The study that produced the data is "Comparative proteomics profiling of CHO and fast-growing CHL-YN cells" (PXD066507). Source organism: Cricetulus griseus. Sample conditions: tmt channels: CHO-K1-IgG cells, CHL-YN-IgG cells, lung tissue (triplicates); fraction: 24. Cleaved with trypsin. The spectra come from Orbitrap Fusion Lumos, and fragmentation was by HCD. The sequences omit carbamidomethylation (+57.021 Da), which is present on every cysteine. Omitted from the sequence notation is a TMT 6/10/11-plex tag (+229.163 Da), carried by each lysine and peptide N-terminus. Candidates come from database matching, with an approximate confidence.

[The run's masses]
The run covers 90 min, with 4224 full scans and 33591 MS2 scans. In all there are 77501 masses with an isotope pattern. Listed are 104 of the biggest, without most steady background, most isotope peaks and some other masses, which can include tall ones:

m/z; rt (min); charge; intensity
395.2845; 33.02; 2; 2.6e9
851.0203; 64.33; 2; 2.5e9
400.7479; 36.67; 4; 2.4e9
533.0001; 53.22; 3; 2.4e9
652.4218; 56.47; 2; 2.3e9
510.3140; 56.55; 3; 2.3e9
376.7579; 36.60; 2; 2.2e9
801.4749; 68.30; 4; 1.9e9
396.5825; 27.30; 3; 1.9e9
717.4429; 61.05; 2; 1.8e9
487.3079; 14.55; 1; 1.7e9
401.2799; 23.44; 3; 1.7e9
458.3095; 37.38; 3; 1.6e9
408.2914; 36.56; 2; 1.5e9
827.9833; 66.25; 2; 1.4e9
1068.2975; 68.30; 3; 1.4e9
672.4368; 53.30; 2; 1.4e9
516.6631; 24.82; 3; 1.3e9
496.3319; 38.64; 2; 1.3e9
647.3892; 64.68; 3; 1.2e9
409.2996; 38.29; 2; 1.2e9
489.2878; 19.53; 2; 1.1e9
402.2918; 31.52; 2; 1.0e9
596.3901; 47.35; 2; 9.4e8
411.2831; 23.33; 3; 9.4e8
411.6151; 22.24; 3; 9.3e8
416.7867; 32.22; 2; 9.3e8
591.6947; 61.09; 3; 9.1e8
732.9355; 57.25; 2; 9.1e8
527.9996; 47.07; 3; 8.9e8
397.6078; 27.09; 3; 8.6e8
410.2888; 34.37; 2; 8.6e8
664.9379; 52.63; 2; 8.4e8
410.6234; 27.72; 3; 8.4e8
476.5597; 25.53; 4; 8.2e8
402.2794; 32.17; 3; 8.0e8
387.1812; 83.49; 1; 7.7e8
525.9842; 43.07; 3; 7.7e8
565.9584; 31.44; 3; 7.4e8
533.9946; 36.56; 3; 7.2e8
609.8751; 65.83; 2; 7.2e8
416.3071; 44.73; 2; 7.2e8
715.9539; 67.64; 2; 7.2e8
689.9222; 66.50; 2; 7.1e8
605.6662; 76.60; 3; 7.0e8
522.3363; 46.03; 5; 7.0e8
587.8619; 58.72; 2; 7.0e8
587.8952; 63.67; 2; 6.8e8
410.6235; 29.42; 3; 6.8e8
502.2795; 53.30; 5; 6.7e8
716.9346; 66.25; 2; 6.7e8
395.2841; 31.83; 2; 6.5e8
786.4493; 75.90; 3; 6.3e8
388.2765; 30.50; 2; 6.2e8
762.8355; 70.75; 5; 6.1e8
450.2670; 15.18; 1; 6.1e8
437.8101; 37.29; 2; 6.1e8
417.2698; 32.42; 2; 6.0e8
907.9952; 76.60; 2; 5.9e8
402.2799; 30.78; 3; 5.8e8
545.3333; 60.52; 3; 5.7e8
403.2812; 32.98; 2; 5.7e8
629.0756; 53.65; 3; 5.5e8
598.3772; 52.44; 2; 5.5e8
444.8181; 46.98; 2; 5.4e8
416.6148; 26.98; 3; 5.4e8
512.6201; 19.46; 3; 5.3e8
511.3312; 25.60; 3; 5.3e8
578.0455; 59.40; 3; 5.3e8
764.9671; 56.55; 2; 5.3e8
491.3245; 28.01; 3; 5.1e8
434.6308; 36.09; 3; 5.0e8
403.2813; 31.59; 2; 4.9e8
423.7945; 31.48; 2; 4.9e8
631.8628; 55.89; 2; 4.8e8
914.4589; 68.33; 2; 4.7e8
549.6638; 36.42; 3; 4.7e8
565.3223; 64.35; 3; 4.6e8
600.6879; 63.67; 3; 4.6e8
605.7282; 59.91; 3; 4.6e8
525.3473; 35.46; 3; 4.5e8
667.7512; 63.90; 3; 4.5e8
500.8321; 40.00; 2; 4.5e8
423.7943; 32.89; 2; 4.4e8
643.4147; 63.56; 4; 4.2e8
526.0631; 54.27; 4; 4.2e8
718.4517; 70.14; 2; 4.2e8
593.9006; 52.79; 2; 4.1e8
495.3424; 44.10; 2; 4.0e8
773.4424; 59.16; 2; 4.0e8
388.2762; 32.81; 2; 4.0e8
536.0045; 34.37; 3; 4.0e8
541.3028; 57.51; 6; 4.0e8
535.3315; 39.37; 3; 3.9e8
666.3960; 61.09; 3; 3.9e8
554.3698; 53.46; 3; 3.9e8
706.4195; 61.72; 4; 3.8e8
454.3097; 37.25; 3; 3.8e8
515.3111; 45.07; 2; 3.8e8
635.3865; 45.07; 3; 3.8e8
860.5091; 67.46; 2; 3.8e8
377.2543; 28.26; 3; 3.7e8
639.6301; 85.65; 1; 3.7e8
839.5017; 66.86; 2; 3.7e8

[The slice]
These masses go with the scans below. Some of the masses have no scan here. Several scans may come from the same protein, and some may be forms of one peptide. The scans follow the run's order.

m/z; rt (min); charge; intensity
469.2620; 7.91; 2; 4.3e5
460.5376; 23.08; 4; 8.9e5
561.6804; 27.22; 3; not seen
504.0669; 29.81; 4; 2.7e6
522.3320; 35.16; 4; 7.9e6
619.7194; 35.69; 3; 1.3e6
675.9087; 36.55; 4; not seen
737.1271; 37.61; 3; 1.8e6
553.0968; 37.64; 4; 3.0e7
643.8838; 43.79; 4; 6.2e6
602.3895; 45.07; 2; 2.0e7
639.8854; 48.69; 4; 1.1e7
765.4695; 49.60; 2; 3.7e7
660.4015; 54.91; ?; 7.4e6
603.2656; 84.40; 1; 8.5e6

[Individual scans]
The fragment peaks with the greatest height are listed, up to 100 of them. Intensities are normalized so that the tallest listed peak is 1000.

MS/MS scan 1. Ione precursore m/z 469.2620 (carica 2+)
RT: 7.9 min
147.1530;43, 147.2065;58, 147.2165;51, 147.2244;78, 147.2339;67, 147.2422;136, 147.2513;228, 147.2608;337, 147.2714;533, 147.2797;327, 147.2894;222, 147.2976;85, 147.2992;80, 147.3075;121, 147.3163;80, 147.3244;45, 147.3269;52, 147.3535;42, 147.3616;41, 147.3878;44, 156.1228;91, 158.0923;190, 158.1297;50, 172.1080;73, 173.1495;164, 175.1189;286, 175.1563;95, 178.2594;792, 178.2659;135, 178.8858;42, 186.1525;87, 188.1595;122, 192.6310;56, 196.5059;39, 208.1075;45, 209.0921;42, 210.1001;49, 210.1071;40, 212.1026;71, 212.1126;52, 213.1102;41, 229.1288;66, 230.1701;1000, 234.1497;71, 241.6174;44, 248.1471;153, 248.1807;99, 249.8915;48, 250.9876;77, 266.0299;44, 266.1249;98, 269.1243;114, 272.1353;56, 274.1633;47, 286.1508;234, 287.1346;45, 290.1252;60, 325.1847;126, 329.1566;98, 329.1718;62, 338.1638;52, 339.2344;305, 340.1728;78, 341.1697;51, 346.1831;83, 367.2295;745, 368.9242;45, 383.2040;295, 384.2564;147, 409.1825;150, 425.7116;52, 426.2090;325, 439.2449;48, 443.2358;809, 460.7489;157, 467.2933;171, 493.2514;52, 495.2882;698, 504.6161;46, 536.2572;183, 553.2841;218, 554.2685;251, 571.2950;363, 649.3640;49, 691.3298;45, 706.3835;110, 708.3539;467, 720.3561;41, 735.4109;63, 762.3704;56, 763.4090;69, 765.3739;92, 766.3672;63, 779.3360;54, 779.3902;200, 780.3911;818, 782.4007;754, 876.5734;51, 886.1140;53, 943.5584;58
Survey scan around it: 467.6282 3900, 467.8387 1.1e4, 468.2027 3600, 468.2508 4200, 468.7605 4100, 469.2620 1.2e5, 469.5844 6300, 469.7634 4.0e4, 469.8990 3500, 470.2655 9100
Annotation:
- y1, 175.1189
- y4, 346.1831
- y5, 443.2358
- y6, 571.2950
- y6++, 286.1508
- b1, 367.2295
- b2, 495.2882
- b4, 649.3640
- b4++, 325.1847
- b5, 706.3835
- b6, 763.4090
- y1-NH3, 158.0923
- y3-NH3, 272.1353
- y4-NH3, 329.1566
- y5-NH3, 426.2090
- y6-NH3, 554.2685
- a1, 339.2344
- a2, 467.2933
- a6, 735.4109
- p-NH3++, 460.7489
- internal-PGG, 212.1026
- internal-PGGG, 269.1243
- intact tag, 230.1701
Candidates: {"HQPGGGR": 0.98}
Protein: Microtubule-associated protein (H671_4g12678, A0A061I677)

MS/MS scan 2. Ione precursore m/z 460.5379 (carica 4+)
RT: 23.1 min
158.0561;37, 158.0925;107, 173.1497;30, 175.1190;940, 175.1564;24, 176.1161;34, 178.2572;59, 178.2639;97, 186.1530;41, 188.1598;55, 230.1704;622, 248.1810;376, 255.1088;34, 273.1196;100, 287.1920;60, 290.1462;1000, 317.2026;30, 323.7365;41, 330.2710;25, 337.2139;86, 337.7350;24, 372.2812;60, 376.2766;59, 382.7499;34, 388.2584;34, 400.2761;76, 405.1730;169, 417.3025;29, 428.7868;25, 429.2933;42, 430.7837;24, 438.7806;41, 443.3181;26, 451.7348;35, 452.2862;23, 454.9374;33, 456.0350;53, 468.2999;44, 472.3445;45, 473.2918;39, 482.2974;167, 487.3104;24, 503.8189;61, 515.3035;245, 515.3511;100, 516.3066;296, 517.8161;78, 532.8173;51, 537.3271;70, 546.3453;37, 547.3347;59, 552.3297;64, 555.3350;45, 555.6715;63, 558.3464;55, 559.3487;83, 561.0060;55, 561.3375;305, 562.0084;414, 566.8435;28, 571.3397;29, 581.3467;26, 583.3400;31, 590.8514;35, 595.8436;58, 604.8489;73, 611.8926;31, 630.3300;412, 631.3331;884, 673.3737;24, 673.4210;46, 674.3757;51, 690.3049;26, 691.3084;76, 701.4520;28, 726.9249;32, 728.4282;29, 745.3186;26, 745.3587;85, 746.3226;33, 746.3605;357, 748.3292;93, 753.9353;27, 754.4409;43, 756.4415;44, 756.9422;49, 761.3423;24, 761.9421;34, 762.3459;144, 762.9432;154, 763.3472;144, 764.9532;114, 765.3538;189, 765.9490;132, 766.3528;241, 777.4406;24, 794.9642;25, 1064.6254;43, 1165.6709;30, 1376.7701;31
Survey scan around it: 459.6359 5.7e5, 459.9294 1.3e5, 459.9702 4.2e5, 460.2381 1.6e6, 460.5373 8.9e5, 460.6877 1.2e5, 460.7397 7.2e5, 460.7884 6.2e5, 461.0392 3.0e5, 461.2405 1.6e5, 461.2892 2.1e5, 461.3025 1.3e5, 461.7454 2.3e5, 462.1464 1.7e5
Annotation:
- y1, 175.1190
- y8, 1064.6254
- y8++, 532.8173
- y9, 1165.6709
- y9++, 583.3400
- b1, 317.2026
- b2++, 337.7350
- b3++, 388.2584
- b4++, 438.7806
- b5++, 482.2974
- b6++, 517.8161
- b7++, 561.3375
- b8++, 604.8489
- b10+++, 555.6715
- y1-NH3, 158.0925
- y2-NH3, 515.3511
- y4-NH3, 701.4520
- b5-H2O++, 473.2918
- b7-H2O++, 552.3297
- b8-H2O++, 595.8436
- p-H2O++++, 456.0350
- intact tag, 230.1704
Candidates: {"SKTTSASSVKR": 0.99}
Protein: Microtubule-associated protein (H671_4g12678, A0A061I677)

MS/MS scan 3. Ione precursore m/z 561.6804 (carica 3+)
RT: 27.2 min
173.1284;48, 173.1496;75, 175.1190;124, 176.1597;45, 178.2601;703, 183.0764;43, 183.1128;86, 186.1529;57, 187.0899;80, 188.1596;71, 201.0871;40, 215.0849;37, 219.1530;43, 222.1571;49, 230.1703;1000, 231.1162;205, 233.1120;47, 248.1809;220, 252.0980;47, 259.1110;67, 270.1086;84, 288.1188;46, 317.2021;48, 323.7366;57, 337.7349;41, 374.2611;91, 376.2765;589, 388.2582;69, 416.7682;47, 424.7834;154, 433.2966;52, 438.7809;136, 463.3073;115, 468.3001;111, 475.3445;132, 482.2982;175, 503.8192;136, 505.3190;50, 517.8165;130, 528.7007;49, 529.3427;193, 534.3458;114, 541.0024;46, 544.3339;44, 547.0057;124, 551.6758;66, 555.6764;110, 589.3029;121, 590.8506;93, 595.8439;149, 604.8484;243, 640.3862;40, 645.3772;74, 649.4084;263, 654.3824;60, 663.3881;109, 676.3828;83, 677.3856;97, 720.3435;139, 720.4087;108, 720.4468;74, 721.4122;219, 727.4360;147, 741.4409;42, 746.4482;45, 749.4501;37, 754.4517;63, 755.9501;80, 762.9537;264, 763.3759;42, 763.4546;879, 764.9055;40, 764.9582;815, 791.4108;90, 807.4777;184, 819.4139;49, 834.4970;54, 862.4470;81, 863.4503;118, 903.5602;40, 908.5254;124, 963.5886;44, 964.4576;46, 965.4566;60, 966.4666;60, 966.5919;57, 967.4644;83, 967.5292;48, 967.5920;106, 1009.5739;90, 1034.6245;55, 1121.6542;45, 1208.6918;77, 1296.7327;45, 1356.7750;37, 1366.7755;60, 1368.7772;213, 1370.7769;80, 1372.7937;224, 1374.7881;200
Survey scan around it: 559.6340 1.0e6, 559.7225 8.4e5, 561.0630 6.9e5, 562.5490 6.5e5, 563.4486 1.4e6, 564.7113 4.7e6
Compared with scan 2, this peptide measures about 156.10 Da lighter. Shared peaks include that scan's b1, b2++, b3++, b4++, b5++, b6++ and b8++. Moved by the same mass: scan 2's y8 to 908.5254 (y7 here), y9 to 1009.5739 (y8 here).
Annotation:
- y1, 376.2765
- y2, 475.3445
- y4, 649.4084
- y5, 720.4468
- y6, 807.4777
- y7, 908.5254
- y8, 1009.5739
- b1, 317.2021
- b2++, 337.7349
- b3++, 388.2582
- b4++, 438.7809
- b5, 963.5886
- b5++, 482.2982
- b6, 1034.6245
- b6++, 517.8165
- b7, 1121.6542
- b8, 1208.6918
- b8++, 604.8484
- b9++, 654.3824
- b8-H2O++, 595.8439
- b9-H2O++, 645.3772
- p-H2O+++, 555.6764
- intact tag, 230.1703
Candidates: {"SKTTSASSVK": 0.99}
Protein: Microtubule-associated protein (H671_4g12678, A0A061I677)

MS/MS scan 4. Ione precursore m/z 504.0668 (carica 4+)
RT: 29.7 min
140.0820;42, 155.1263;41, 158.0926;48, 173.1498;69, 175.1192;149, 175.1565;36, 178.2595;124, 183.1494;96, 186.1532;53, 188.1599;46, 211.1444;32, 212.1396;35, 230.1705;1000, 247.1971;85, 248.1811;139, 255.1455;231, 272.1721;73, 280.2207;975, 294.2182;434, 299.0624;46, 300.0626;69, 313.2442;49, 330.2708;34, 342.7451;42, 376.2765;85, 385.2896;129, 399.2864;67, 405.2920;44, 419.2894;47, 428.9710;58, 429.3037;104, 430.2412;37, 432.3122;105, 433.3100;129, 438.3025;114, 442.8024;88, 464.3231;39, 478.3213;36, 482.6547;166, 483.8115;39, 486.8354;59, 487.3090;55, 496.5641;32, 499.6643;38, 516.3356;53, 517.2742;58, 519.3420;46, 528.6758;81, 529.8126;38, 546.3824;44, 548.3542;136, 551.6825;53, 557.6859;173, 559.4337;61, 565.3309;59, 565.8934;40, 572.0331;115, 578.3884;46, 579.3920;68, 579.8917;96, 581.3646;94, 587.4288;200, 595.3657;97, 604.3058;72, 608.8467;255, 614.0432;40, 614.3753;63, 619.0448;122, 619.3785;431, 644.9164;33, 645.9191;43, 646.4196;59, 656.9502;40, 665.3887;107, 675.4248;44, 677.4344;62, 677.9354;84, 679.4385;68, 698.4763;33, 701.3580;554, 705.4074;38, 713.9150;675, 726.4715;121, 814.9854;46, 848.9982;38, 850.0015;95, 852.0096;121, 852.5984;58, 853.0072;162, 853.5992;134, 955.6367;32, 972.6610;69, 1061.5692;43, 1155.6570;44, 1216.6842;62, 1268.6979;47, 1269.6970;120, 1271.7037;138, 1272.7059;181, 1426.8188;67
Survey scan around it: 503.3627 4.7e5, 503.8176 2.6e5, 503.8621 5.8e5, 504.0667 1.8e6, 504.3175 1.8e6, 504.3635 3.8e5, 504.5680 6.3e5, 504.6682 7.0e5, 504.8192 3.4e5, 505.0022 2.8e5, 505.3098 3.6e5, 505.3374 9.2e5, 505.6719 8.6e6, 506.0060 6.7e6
Annotation:
- y1, 175.1192
- y2, 272.1721
- y4, 430.2412
- y5, 517.2742
- y6, 604.3058
- y7, 701.3580
- y8++, 529.8126
- y9++, 565.3309
- y10, 1216.6842
- y10++, 608.8467
- y11++, 665.3887
- y12, 1426.8188
- y12++, 713.9150
- b1, 587.4288
- b1++, 294.2182
- b2++, 342.7451
- b3++, 399.2864
- b4++, 442.8024
- b5, 955.6367
- b5++, 478.3213
- b6++, 656.9502
- b6+++, 438.3025
- b8+++, 499.6643
- b9+++, 528.6758
- b10+++, 557.6859
- b11+++, 581.3646
- y1-NH3, 158.0926
- y2-NH3, 255.1455
- y12-NH3++, 705.4074
- a1, 559.4337
- internal-SAK, 516.3356
- internal-PISAK, 726.4715
- intact tag, 230.1705
Candidates: {"KPISAKPSSSAPR": 0.99}
Protein: Microtubule-associated protein (H671_4g12678, A0A061I677)

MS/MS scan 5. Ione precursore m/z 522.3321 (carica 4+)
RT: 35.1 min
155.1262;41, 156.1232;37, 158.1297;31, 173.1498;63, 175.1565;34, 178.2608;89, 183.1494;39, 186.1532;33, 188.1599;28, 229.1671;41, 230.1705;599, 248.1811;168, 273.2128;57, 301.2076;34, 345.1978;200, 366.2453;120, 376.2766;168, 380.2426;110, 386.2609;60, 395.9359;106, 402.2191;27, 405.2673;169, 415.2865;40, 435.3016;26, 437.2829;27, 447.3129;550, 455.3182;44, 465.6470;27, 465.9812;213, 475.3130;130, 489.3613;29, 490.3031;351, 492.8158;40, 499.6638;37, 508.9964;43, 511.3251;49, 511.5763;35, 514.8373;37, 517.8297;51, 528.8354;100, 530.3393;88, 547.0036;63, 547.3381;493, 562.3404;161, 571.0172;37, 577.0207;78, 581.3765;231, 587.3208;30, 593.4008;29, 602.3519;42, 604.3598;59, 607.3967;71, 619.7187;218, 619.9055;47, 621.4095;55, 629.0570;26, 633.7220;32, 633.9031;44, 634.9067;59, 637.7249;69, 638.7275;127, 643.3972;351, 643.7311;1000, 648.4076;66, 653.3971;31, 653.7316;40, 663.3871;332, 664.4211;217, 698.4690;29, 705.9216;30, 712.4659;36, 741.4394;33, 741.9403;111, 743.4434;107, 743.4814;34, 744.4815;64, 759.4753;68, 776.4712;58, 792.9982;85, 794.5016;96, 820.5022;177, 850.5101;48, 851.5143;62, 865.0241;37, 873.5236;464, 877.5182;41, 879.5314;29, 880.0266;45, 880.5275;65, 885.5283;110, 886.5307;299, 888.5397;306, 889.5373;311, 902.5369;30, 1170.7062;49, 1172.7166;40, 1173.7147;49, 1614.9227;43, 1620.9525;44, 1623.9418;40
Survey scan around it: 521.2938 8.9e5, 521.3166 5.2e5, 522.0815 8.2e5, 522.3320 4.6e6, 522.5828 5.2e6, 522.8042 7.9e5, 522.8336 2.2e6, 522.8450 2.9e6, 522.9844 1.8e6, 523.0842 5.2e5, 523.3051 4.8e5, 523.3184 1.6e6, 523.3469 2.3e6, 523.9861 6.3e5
Annotation:
- y1, 376.2766
- y2, 447.3129
- y3, 562.3404
- y4, 663.3871
- y5, 776.4712
- y6, 873.5236
- y8++, 664.4211
- y10+++, 581.3765
- b1, 345.1978
- b2, 402.2191
- b3, 759.4753
- b3++, 380.2426
- b5++, 607.3967
- b5+++, 405.2673
- b7++, 712.4659
- b7+++, 475.3130
- b8+++, 508.9964
- b9++, 820.5022
- b9+++, 547.3381
- b10+++, 571.0172
- p-H2O++++, 517.8297
- intact tag, 230.1705
Candidates: {"DGKPKPITDAK": 0.99}
Protein: Microtubule-associated protein (H671_4g12678, A0A061I677)

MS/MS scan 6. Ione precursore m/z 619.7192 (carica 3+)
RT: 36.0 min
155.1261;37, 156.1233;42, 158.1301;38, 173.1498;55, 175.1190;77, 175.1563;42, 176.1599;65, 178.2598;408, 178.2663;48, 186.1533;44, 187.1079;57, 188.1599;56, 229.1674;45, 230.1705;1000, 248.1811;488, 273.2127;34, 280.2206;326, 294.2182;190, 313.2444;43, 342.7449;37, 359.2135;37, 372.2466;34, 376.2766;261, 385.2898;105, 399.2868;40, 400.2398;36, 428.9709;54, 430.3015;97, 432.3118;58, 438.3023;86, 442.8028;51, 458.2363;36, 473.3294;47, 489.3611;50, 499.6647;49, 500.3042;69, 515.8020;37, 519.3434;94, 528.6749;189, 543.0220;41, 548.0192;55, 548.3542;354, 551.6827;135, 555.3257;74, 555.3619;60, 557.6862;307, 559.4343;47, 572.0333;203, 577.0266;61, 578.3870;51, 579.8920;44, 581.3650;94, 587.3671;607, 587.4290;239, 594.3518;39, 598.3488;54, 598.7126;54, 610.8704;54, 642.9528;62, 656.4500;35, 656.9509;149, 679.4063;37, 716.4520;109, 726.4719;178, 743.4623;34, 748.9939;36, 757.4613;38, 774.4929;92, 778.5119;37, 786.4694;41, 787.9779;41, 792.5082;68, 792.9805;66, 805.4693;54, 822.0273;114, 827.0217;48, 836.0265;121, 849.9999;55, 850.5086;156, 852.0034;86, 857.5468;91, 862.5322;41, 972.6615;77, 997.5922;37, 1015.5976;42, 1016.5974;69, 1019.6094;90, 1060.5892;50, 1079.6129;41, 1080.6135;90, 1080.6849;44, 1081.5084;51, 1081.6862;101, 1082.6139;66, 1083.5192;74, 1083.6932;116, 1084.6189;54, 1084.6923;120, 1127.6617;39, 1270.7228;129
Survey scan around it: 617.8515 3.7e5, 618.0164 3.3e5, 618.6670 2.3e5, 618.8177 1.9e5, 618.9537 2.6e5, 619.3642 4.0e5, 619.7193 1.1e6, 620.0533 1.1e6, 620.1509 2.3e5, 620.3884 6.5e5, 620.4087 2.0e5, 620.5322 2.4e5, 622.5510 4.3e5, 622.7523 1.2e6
Against scan 4, the neutral mass is about 156.10 Da lighter. Shared peaks include scan 4's b1, b1++, b2++, b3++, b4++ and b6++. Shifted by that mass: that scan's y10 to 1060.5892 (y9 here), y12 to 1270.7228 (y11 here).
Annotation:
- y2, 187.1079
- y9, 1060.5892
- y11, 1270.7228
- b1, 587.4290
- b1++, 294.2182
- b2++, 342.7449
- b3++, 399.2868
- b4++, 442.8028
- b6++, 656.9509
- b8++, 748.9939
- b9++, 792.5082
- b10++, 836.0265
- b10-H2O++, 827.0217
- b11-H2O++, 862.5322
- a1, 559.4343
- intact tag, 230.1705
Candidates: {"KPISAKPSSSAP": 0.80}
Protein: Microtubule-associated protein (H671_4g12678, A0A061I677), if the peptide is right

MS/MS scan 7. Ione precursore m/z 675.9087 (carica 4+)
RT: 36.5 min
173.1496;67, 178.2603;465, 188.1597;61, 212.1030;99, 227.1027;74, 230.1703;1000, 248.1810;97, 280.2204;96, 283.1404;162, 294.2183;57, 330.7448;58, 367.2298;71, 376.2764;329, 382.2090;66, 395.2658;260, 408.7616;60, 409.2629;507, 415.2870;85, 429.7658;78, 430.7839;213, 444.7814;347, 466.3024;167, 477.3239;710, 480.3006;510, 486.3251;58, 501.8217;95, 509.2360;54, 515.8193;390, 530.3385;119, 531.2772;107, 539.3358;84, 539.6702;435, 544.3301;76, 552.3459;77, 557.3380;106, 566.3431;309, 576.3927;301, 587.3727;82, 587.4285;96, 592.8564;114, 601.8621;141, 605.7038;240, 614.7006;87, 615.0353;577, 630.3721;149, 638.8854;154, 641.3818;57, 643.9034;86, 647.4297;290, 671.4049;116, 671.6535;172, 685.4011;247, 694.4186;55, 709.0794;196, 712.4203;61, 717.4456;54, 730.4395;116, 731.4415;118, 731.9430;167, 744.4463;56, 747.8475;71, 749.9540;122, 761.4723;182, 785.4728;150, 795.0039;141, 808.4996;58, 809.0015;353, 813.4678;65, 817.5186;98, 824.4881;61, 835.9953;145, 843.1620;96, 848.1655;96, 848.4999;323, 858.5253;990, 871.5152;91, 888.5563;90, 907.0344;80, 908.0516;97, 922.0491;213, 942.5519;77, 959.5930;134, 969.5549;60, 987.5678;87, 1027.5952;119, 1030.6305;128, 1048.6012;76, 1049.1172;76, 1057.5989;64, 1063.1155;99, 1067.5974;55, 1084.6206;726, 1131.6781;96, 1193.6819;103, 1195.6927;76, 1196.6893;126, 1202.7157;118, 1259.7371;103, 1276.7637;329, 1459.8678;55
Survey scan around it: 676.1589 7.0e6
Annotation:
- y1, 376.2764
- y2, 477.3239
- y3, 576.3927
- y4, 647.4297
- y5, 761.4723
- y6, 858.5253
- y6++, 429.7658
- y7, 987.5678
- y8, 1084.6206
- y10++, 749.9540
- y11++, 785.4728
- y12++, 835.9953
- y13++, 871.5152
- y14++, 907.0344
- y15++, 942.5519
- y17++, 1057.5989
- b1, 587.4285
- b1++, 294.2183
- b3, 817.5186
- b3++, 409.2629
- b4, 888.5563
- b4++, 444.7814
- b5, 959.5930
- b5++, 480.3006
- b6, 1030.6305
- b6++, 515.8193
- b7, 1131.6781
- b7++, 566.3431
- b8, 1202.7157
- b8++, 601.8621
- b9, 1259.7371
- b9++, 630.3721
- b10++, 809.0015
- b10+++, 539.6702
- b12++, 922.0491
- b12+++, 615.0353
- b14++, 1027.5952
- b14+++, 685.4011
- b15++, 1063.1155
- b15+++, 709.0794
- y5-NH3, 744.4463
- y7-H2O, 969.5549
- y8-NH3, 1067.5974
- y17-H2O++, 1048.6012
- b7-H2O++, 557.3380
- b8-H2O++, 592.8564
- p-H2O++++, 671.4049
- p-NH3++++, 671.6535
- internal-PN, 212.1030
- internal-PE, 227.1027
- internal-PNA, 283.1404
- internal-PNAV, 382.2090
- internal-GK, 415.2870
- internal-AGK, 486.3251
- internal-PEPNA, 509.2360
- internal-TAGK, 587.3727
- internal-GKPE, 641.3818
- intact tag, 230.1703
Candidates: {"KTEAAATAGKPEPNAVTK": 0.99}
Protein: Microtubule-associated protein (H671_4g12678, A0A061I677)

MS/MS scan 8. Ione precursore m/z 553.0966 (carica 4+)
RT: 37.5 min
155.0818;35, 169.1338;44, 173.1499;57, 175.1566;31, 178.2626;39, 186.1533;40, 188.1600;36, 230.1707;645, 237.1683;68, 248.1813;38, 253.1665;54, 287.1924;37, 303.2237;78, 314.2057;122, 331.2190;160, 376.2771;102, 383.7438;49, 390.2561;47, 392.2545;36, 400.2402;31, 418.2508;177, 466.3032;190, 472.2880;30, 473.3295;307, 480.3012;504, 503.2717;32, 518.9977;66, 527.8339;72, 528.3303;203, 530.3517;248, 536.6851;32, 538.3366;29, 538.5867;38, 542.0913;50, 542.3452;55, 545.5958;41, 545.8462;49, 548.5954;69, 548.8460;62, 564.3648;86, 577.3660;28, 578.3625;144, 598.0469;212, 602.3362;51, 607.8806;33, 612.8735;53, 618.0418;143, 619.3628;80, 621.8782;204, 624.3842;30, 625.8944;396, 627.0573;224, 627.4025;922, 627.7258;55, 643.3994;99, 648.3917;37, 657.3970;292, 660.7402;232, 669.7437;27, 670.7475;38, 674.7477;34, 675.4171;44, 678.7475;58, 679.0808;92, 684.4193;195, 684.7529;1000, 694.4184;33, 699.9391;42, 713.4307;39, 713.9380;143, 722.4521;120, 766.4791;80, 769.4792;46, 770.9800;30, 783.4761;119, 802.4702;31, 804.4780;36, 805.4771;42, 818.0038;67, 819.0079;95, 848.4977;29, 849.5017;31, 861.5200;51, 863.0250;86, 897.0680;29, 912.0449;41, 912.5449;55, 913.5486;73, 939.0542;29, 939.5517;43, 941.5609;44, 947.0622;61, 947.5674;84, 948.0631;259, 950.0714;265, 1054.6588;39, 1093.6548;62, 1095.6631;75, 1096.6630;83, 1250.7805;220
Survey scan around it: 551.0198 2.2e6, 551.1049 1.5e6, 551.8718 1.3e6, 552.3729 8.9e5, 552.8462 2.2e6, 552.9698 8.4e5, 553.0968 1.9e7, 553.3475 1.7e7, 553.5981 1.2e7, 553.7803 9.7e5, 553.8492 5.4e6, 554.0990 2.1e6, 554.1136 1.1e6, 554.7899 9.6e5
Annotation:
- y1, 376.2771
- y2, 473.3295
- y2++, 237.1683
- y3, 530.3517
- y4, 627.4025
- y4++, 314.2057
- y5++, 392.2545
- y8, 1054.6588
- y8++, 527.8339
- y9++, 577.3660
- y10, 1250.7805
- y10++, 625.8944
- y11+++, 536.6851
- y13+++, 598.0469
- y14+++, 627.0573
- b1, 331.2190
- b2, 418.2508
- b4, 602.3362
- b5++, 480.3012
- b7++, 578.3625
- b8++, 621.8782
- b9++, 657.3970
- b10++, 713.9380
- b11+++, 528.3303
- y5-NH3, 766.4791
- y5-NH3++, 383.7438
- b2-H2O, 400.2402
- b8-H2O++, 612.8735
- b9-H2O++, 648.3917
- b11-NH3++, 783.4761
- a1, 303.2237
- a2, 390.2561
- p-H2O++++, 548.5954
- p-NH3++++, 548.8460
- internal-PG, 155.0818
- internal-PVSALR, 624.3842
- intact tag, 230.1707
Candidates: {"TSPSKPVSALRPGPK": 0.99}
Protein: Microtubule-associated protein (H671_4g12678, A0A061I677)

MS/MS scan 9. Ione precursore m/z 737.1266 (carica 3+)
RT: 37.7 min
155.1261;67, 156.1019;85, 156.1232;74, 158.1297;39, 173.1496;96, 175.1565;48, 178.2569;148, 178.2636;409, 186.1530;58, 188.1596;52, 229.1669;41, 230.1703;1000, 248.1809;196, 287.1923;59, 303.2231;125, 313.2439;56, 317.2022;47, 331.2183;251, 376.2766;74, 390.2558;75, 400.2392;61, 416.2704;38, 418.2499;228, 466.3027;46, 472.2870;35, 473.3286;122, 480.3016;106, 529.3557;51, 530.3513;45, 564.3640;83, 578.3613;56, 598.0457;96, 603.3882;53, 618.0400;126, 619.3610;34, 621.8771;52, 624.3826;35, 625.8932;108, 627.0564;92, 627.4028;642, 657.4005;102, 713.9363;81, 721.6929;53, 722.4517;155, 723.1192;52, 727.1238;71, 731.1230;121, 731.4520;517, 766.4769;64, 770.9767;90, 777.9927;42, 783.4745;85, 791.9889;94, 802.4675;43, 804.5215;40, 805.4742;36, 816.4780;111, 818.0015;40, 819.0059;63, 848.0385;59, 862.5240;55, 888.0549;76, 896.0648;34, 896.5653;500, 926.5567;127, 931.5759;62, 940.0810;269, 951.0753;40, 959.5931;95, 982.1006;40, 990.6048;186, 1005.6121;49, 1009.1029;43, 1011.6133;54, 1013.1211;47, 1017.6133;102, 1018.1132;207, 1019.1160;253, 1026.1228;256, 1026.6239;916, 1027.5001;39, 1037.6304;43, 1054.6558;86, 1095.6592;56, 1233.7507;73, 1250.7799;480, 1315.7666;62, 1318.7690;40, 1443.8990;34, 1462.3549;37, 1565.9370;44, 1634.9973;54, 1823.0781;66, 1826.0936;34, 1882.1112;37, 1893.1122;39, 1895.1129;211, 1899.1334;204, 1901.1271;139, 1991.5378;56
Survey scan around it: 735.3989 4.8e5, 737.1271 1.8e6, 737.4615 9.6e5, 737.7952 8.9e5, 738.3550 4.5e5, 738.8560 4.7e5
The same neutral mass as scan 8, at another charge and at about the same time. The peaks in common include scan 8's y2, y3, y4, y8, y10, y10++, y13+++ and y14+++.
Annotation:
- y1, 376.2766
- y2, 473.3286
- y3, 530.3513
- y4, 627.4028
- y8, 1054.6558
- y10, 1250.7799
- y10++, 625.8932
- y11++, 804.5215
- y12++, 848.0385
- y13++, 896.5653
- y13+++, 598.0457
- y14++, 940.0810
- y14+++, 627.0564
- b1, 331.2183
- b2, 418.2499
- b5, 959.5931
- b5++, 480.3016
- b7++, 578.3613
- b8++, 621.8771
- b9++, 657.4005
- b10++, 713.9363
- b11++, 791.9889
- y5-NH3, 766.4769
- y8-NH3, 1037.6304
- y10-NH3, 1233.7507
- y13-NH3++, 888.0549
- y14-NH3++, 931.5759
- b2-H2O, 400.2392
- b11-NH3, 1565.9370
- b11-NH3++, 783.4745
- a1, 303.2231
- a2, 390.2558
- p-H2O+++, 731.1230
- p-NH3+++, 731.4520
- internal-PVSALR, 624.3826
- intact tag, 230.1703
Candidates: {"TSPSKPVSALRPGPK": 0.99}
Protein: Microtubule-associated protein (H671_4g12678, A0A061I677)

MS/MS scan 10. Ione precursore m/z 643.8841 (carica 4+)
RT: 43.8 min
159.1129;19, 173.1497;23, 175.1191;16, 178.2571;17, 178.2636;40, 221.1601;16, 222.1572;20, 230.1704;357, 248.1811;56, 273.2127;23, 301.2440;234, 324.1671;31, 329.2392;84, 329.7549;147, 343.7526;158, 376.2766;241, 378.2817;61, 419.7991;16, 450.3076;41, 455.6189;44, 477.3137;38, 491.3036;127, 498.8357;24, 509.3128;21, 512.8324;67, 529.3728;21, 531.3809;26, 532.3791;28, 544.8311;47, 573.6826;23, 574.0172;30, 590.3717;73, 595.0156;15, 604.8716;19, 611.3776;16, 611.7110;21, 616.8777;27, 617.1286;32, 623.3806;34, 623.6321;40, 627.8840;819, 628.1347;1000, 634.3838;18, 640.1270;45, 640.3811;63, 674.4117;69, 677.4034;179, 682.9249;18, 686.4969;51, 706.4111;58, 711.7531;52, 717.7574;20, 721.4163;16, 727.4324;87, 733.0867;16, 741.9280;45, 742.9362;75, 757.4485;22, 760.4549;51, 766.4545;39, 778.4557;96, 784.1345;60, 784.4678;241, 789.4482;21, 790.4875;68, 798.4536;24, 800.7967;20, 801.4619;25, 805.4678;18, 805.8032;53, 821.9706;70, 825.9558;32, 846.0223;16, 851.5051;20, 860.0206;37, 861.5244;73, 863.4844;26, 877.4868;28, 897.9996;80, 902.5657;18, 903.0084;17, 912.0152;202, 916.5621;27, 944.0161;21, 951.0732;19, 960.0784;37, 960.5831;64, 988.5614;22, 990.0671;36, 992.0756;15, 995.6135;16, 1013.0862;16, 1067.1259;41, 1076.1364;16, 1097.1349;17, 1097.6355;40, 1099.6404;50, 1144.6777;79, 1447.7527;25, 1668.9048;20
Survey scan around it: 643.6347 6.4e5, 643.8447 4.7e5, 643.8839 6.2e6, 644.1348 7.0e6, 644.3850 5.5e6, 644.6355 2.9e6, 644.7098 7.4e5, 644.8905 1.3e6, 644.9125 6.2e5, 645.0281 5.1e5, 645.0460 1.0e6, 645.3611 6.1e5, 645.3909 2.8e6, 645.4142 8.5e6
Annotation:
- y1, 376.2766
- y2, 491.3036
- y3, 590.3717
- y4, 677.4034
- y5, 790.4875
- y6, 861.5244
- y9, 1144.6777
- y12++, 742.9362
- y13++, 778.4557
- y14++, 821.9706
- y16++, 944.0161
- b1, 329.2392
- b2, 686.4969
- b2++, 343.7526
- b5++, 509.3128
- b6++, 544.8311
- b13+++, 595.0156
- b15++, 992.0756
- b17+++, 733.0867
- y16-CH4SO++, 912.0152
- b9-NH3++, 706.4111
- b11-NH3++, 798.4536
- a1, 301.2440
- p-CH4SO++++, 627.8840
- intact tag, 230.1704
- p-CH4SO++++ M+1, 628.1347
Candidates: {"VKPM[Oxidation]SAPSRPSVALSVDK": 0.99}
Protein: Microtubule-associated protein (H671_4g12678, A0A061I677)

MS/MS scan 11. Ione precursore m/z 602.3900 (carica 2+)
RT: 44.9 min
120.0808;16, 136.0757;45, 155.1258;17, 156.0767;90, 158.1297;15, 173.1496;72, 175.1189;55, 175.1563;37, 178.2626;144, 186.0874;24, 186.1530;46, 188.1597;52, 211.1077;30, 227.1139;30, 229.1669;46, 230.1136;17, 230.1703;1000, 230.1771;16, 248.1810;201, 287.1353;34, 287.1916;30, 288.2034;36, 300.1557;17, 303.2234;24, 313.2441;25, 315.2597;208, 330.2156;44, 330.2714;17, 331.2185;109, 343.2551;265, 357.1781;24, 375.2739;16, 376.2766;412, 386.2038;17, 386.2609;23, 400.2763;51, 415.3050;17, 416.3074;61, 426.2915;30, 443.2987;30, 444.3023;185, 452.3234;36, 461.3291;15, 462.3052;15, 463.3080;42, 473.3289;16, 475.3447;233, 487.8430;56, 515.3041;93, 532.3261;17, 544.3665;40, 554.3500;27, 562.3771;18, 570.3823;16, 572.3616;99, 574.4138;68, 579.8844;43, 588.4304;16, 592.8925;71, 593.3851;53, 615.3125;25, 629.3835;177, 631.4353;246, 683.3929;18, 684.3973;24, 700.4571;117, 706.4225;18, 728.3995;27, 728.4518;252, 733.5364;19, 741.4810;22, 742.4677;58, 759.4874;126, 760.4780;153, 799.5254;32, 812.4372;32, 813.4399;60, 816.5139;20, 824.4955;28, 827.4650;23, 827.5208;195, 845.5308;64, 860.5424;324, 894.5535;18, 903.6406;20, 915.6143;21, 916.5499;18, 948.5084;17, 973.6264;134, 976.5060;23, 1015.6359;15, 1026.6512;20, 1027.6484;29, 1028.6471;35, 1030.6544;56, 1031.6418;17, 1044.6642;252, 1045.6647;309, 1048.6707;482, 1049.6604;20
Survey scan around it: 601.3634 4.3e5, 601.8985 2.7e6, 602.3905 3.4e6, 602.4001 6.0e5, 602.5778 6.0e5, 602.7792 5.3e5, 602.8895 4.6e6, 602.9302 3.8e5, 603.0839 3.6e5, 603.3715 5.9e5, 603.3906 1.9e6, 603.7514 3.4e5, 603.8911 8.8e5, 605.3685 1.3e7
Annotation:
- y1, 376.2766
- y2, 463.3080
- y3, 562.3771
- y5, 760.4780
- b1, 331.2185
- b2, 444.3023
- y3-H2O, 544.3665
- y5-H2O, 742.4677
- b2-H2O, 426.2915
- a1, 303.2234
- a2, 416.3074
- p-H2O++, 593.3851
- intact tag, 230.1703
Candidates: {"TIPTVSK": 0.90}
Protein: Microtubule-associated protein (H671_4g12678, A0A061I677)

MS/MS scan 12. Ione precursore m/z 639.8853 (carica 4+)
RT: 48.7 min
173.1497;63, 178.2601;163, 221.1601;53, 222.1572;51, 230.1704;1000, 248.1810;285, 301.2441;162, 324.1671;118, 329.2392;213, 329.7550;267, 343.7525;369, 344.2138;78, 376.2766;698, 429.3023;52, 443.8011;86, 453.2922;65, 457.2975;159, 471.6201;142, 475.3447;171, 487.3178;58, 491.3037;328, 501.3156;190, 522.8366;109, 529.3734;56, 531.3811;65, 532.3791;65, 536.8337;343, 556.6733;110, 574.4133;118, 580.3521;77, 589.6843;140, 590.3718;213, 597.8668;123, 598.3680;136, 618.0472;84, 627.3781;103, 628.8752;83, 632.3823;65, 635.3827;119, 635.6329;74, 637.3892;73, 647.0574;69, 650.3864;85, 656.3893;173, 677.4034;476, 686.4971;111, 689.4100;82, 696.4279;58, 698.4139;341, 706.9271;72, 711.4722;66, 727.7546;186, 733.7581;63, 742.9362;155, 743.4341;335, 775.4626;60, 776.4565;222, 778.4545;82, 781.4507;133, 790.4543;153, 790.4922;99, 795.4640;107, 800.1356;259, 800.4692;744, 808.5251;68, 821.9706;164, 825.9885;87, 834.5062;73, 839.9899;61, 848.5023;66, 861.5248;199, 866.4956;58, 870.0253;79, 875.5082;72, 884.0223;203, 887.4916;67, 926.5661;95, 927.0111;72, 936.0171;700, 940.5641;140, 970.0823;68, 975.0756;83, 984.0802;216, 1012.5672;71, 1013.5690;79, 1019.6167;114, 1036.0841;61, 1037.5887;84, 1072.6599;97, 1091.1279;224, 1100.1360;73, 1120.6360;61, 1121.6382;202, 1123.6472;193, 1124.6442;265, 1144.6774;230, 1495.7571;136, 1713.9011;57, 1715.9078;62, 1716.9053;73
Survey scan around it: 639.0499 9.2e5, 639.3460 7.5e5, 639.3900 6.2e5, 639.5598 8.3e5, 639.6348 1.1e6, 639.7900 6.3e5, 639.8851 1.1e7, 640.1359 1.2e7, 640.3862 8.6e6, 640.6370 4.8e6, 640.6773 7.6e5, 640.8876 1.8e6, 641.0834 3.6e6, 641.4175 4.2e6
Compared with scan 10, this peptide measures about 16.00 Da lighter. The peaks in common include scan 10's y3, y4, y5, y6, y9, y12++, y13++ and y14++. Shifted by that mass, divided by the ion's charge: that scan's b5++ to 501.3156, b6++ to 536.8337, b13+++ to 589.6843, b15++ to 984.0802, b17+++ to 727.7546.
Annotation:
- y1, 376.2766
- y2, 491.3037
- y3, 590.3718
- y4, 677.4034
- y5, 790.4922
- y6, 861.5248
- y9, 1144.6774
- y12++, 742.9362
- y13++, 778.4545
- y14++, 821.9706
- y15++, 887.4916
- y16++, 936.0171
- y17+++, 743.4341
- b1, 329.2392
- b2, 686.4971
- b2++, 343.7525
- b5++, 501.3156
- b6, 1072.6599
- b6++, 536.8337
- b8++, 628.8752
- b9++, 706.9271
- b9+++, 471.6201
- b12++, 848.5023
- b13++, 884.0223
- b13+++, 589.6843
- b14++, 940.5641
- b14+++, 627.3781
- b15++, 984.0802
- b15+++, 656.3893
- b16+++, 689.4100
- b17++, 1091.1279
- b17+++, 727.7546
- y16-H2O++, 927.0111
- b9-NH3++, 698.4139
- b11-NH3++, 790.4543
- b12-NH3++, 839.9899
- b13-NH3++, 875.5082
- b15-H2O++, 975.0756
- a1, 301.2441
- p-H2O++++, 635.3827
- p-NH3++++, 635.6329
- intact tag, 230.1704
Candidates: {"VKPMSAPSRPSVALSVDK": 0.99}
Protein: Microtubule-associated protein (H671_4g12678, A0A061I677)

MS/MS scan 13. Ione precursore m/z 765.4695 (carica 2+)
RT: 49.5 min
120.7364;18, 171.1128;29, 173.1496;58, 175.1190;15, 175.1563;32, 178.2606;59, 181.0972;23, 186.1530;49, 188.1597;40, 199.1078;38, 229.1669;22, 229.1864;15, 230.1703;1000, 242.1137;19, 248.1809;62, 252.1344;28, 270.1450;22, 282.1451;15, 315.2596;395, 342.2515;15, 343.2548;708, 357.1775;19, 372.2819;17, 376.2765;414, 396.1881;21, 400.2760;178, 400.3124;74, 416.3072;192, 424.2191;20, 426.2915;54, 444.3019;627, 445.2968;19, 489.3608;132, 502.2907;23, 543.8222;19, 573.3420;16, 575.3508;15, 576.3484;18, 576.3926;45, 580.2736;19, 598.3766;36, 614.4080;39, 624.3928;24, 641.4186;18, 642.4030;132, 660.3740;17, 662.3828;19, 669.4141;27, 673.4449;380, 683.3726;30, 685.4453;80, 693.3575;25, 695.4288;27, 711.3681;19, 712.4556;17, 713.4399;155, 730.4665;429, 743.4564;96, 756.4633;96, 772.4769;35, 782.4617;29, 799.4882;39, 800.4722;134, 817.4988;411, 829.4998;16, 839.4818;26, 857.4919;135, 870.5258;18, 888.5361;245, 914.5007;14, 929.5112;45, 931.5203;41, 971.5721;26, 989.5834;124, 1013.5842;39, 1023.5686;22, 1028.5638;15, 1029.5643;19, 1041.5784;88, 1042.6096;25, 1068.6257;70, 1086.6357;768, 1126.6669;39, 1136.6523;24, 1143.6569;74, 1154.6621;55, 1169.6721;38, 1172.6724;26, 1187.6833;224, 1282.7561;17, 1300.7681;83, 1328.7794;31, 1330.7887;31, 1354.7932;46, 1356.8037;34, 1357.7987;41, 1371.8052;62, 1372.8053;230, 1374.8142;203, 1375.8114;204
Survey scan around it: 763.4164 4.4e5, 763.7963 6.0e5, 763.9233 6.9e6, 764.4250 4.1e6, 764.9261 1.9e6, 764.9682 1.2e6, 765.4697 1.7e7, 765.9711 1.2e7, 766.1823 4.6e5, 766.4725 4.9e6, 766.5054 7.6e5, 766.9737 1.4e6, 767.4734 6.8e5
Annotation:
- y1, 376.2765
- y2, 489.3608
- y3, 576.3926
- y4, 673.4449
- y5, 730.4665
- y6, 817.4988
- y7, 888.5361
- y8, 989.5834
- y9, 1086.6357
- y9++, 543.8222
- y10, 1187.6833
- b1, 343.2548
- b2, 444.3019
- b4, 642.4030
- b5, 713.4399
- b6, 800.4722
- b7, 857.4919
- b9, 1041.5784
- b10, 1154.6621
- y5-H2O, 712.4556
- y6-H2O, 799.4882
- y7-H2O, 870.5258
- y8-H2O, 971.5721
- y9-H2O, 1068.6257
- y10-H2O, 1169.6721
- b2-H2O, 426.2915
- b4-H2O, 624.3928
- b5-H2O, 695.4288
- b6-H2O, 782.4617
- b7-H2O, 839.4818
- b9-H2O, 1023.5686
- b10-H2O, 1136.6523
- a1, 315.2596
- a2, 416.3072
- a4, 614.4080
- a5, 685.4453
- a6, 772.4769
- a7, 829.4998
- a9, 1013.5842
- a10, 1126.6669
- p-H2O++, 756.4633
- internal-TP-CO, 171.1128
- internal-TP-H2O, 181.0972
- internal-TP, 199.1078
- internal-SGP, 242.1137
- internal-PTA-H2O, 252.1344
- internal-PTA, 270.1450
- internal-PTAS, 357.1775
- intact tag, 230.1703
Candidates: {"LTPTASGPSLK": 0.99}
Protein: Microtubule-associated protein (H671_4g12678, A0A061I677)

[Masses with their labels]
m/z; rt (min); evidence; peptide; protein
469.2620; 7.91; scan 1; HQPGGGR; Microtubule-associated protein (A0A061I677)
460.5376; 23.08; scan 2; SKTTSASSVKR; Microtubule-associated protein (A0A061I677)
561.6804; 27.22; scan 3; SKTTSASSVK; Microtubule-associated protein (A0A061I677)
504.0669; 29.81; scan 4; KPISAKPSSSAPR; Microtubule-associated protein (A0A061I677)
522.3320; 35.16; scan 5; DGKPKPITDAK; Microtubule-associated protein (A0A061I677)
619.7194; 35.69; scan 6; KPISAKPSSSAP (uncertain); Microtubule-associated protein (A0A061I677), if the peptide is right
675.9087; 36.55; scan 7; KTEAAATAGKPEPNAVTK; Microtubule-associated protein (A0A061I677)
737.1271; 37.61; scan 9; TSPSKPVSALRPGPK; Microtubule-associated protein (A0A061I677)
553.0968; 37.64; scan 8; TSPSKPVSALRPGPK; Microtubule-associated protein (A0A061I677)
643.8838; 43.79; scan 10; VKPM[Oxidation]SAPSRPSVALSVDK; Microtubule-associated protein (A0A061I677)
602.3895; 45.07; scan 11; TIPTVSK; Microtubule-associated protein (A0A061I677)
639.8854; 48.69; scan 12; VKPMSAPSRPSVALSVDK; Microtubule-associated protein (A0A061I677)
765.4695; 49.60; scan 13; LTPTASGPSLK; Microtubule-associated protein (A0A061I677)
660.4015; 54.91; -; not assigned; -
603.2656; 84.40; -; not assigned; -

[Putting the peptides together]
- Scans 1, 2, 3, 4, 5, 7, 8, 9, 10, 11, 12 and 13: 10 peptides of Microtubule-associated protein (H671_4g12678, A0A061I677). These scans cover residues 738-748, 754-775, 827-837, 855-885, 889-899, 913-919 and 925-942 of its 1118 residues. Scan 6 may belong here too.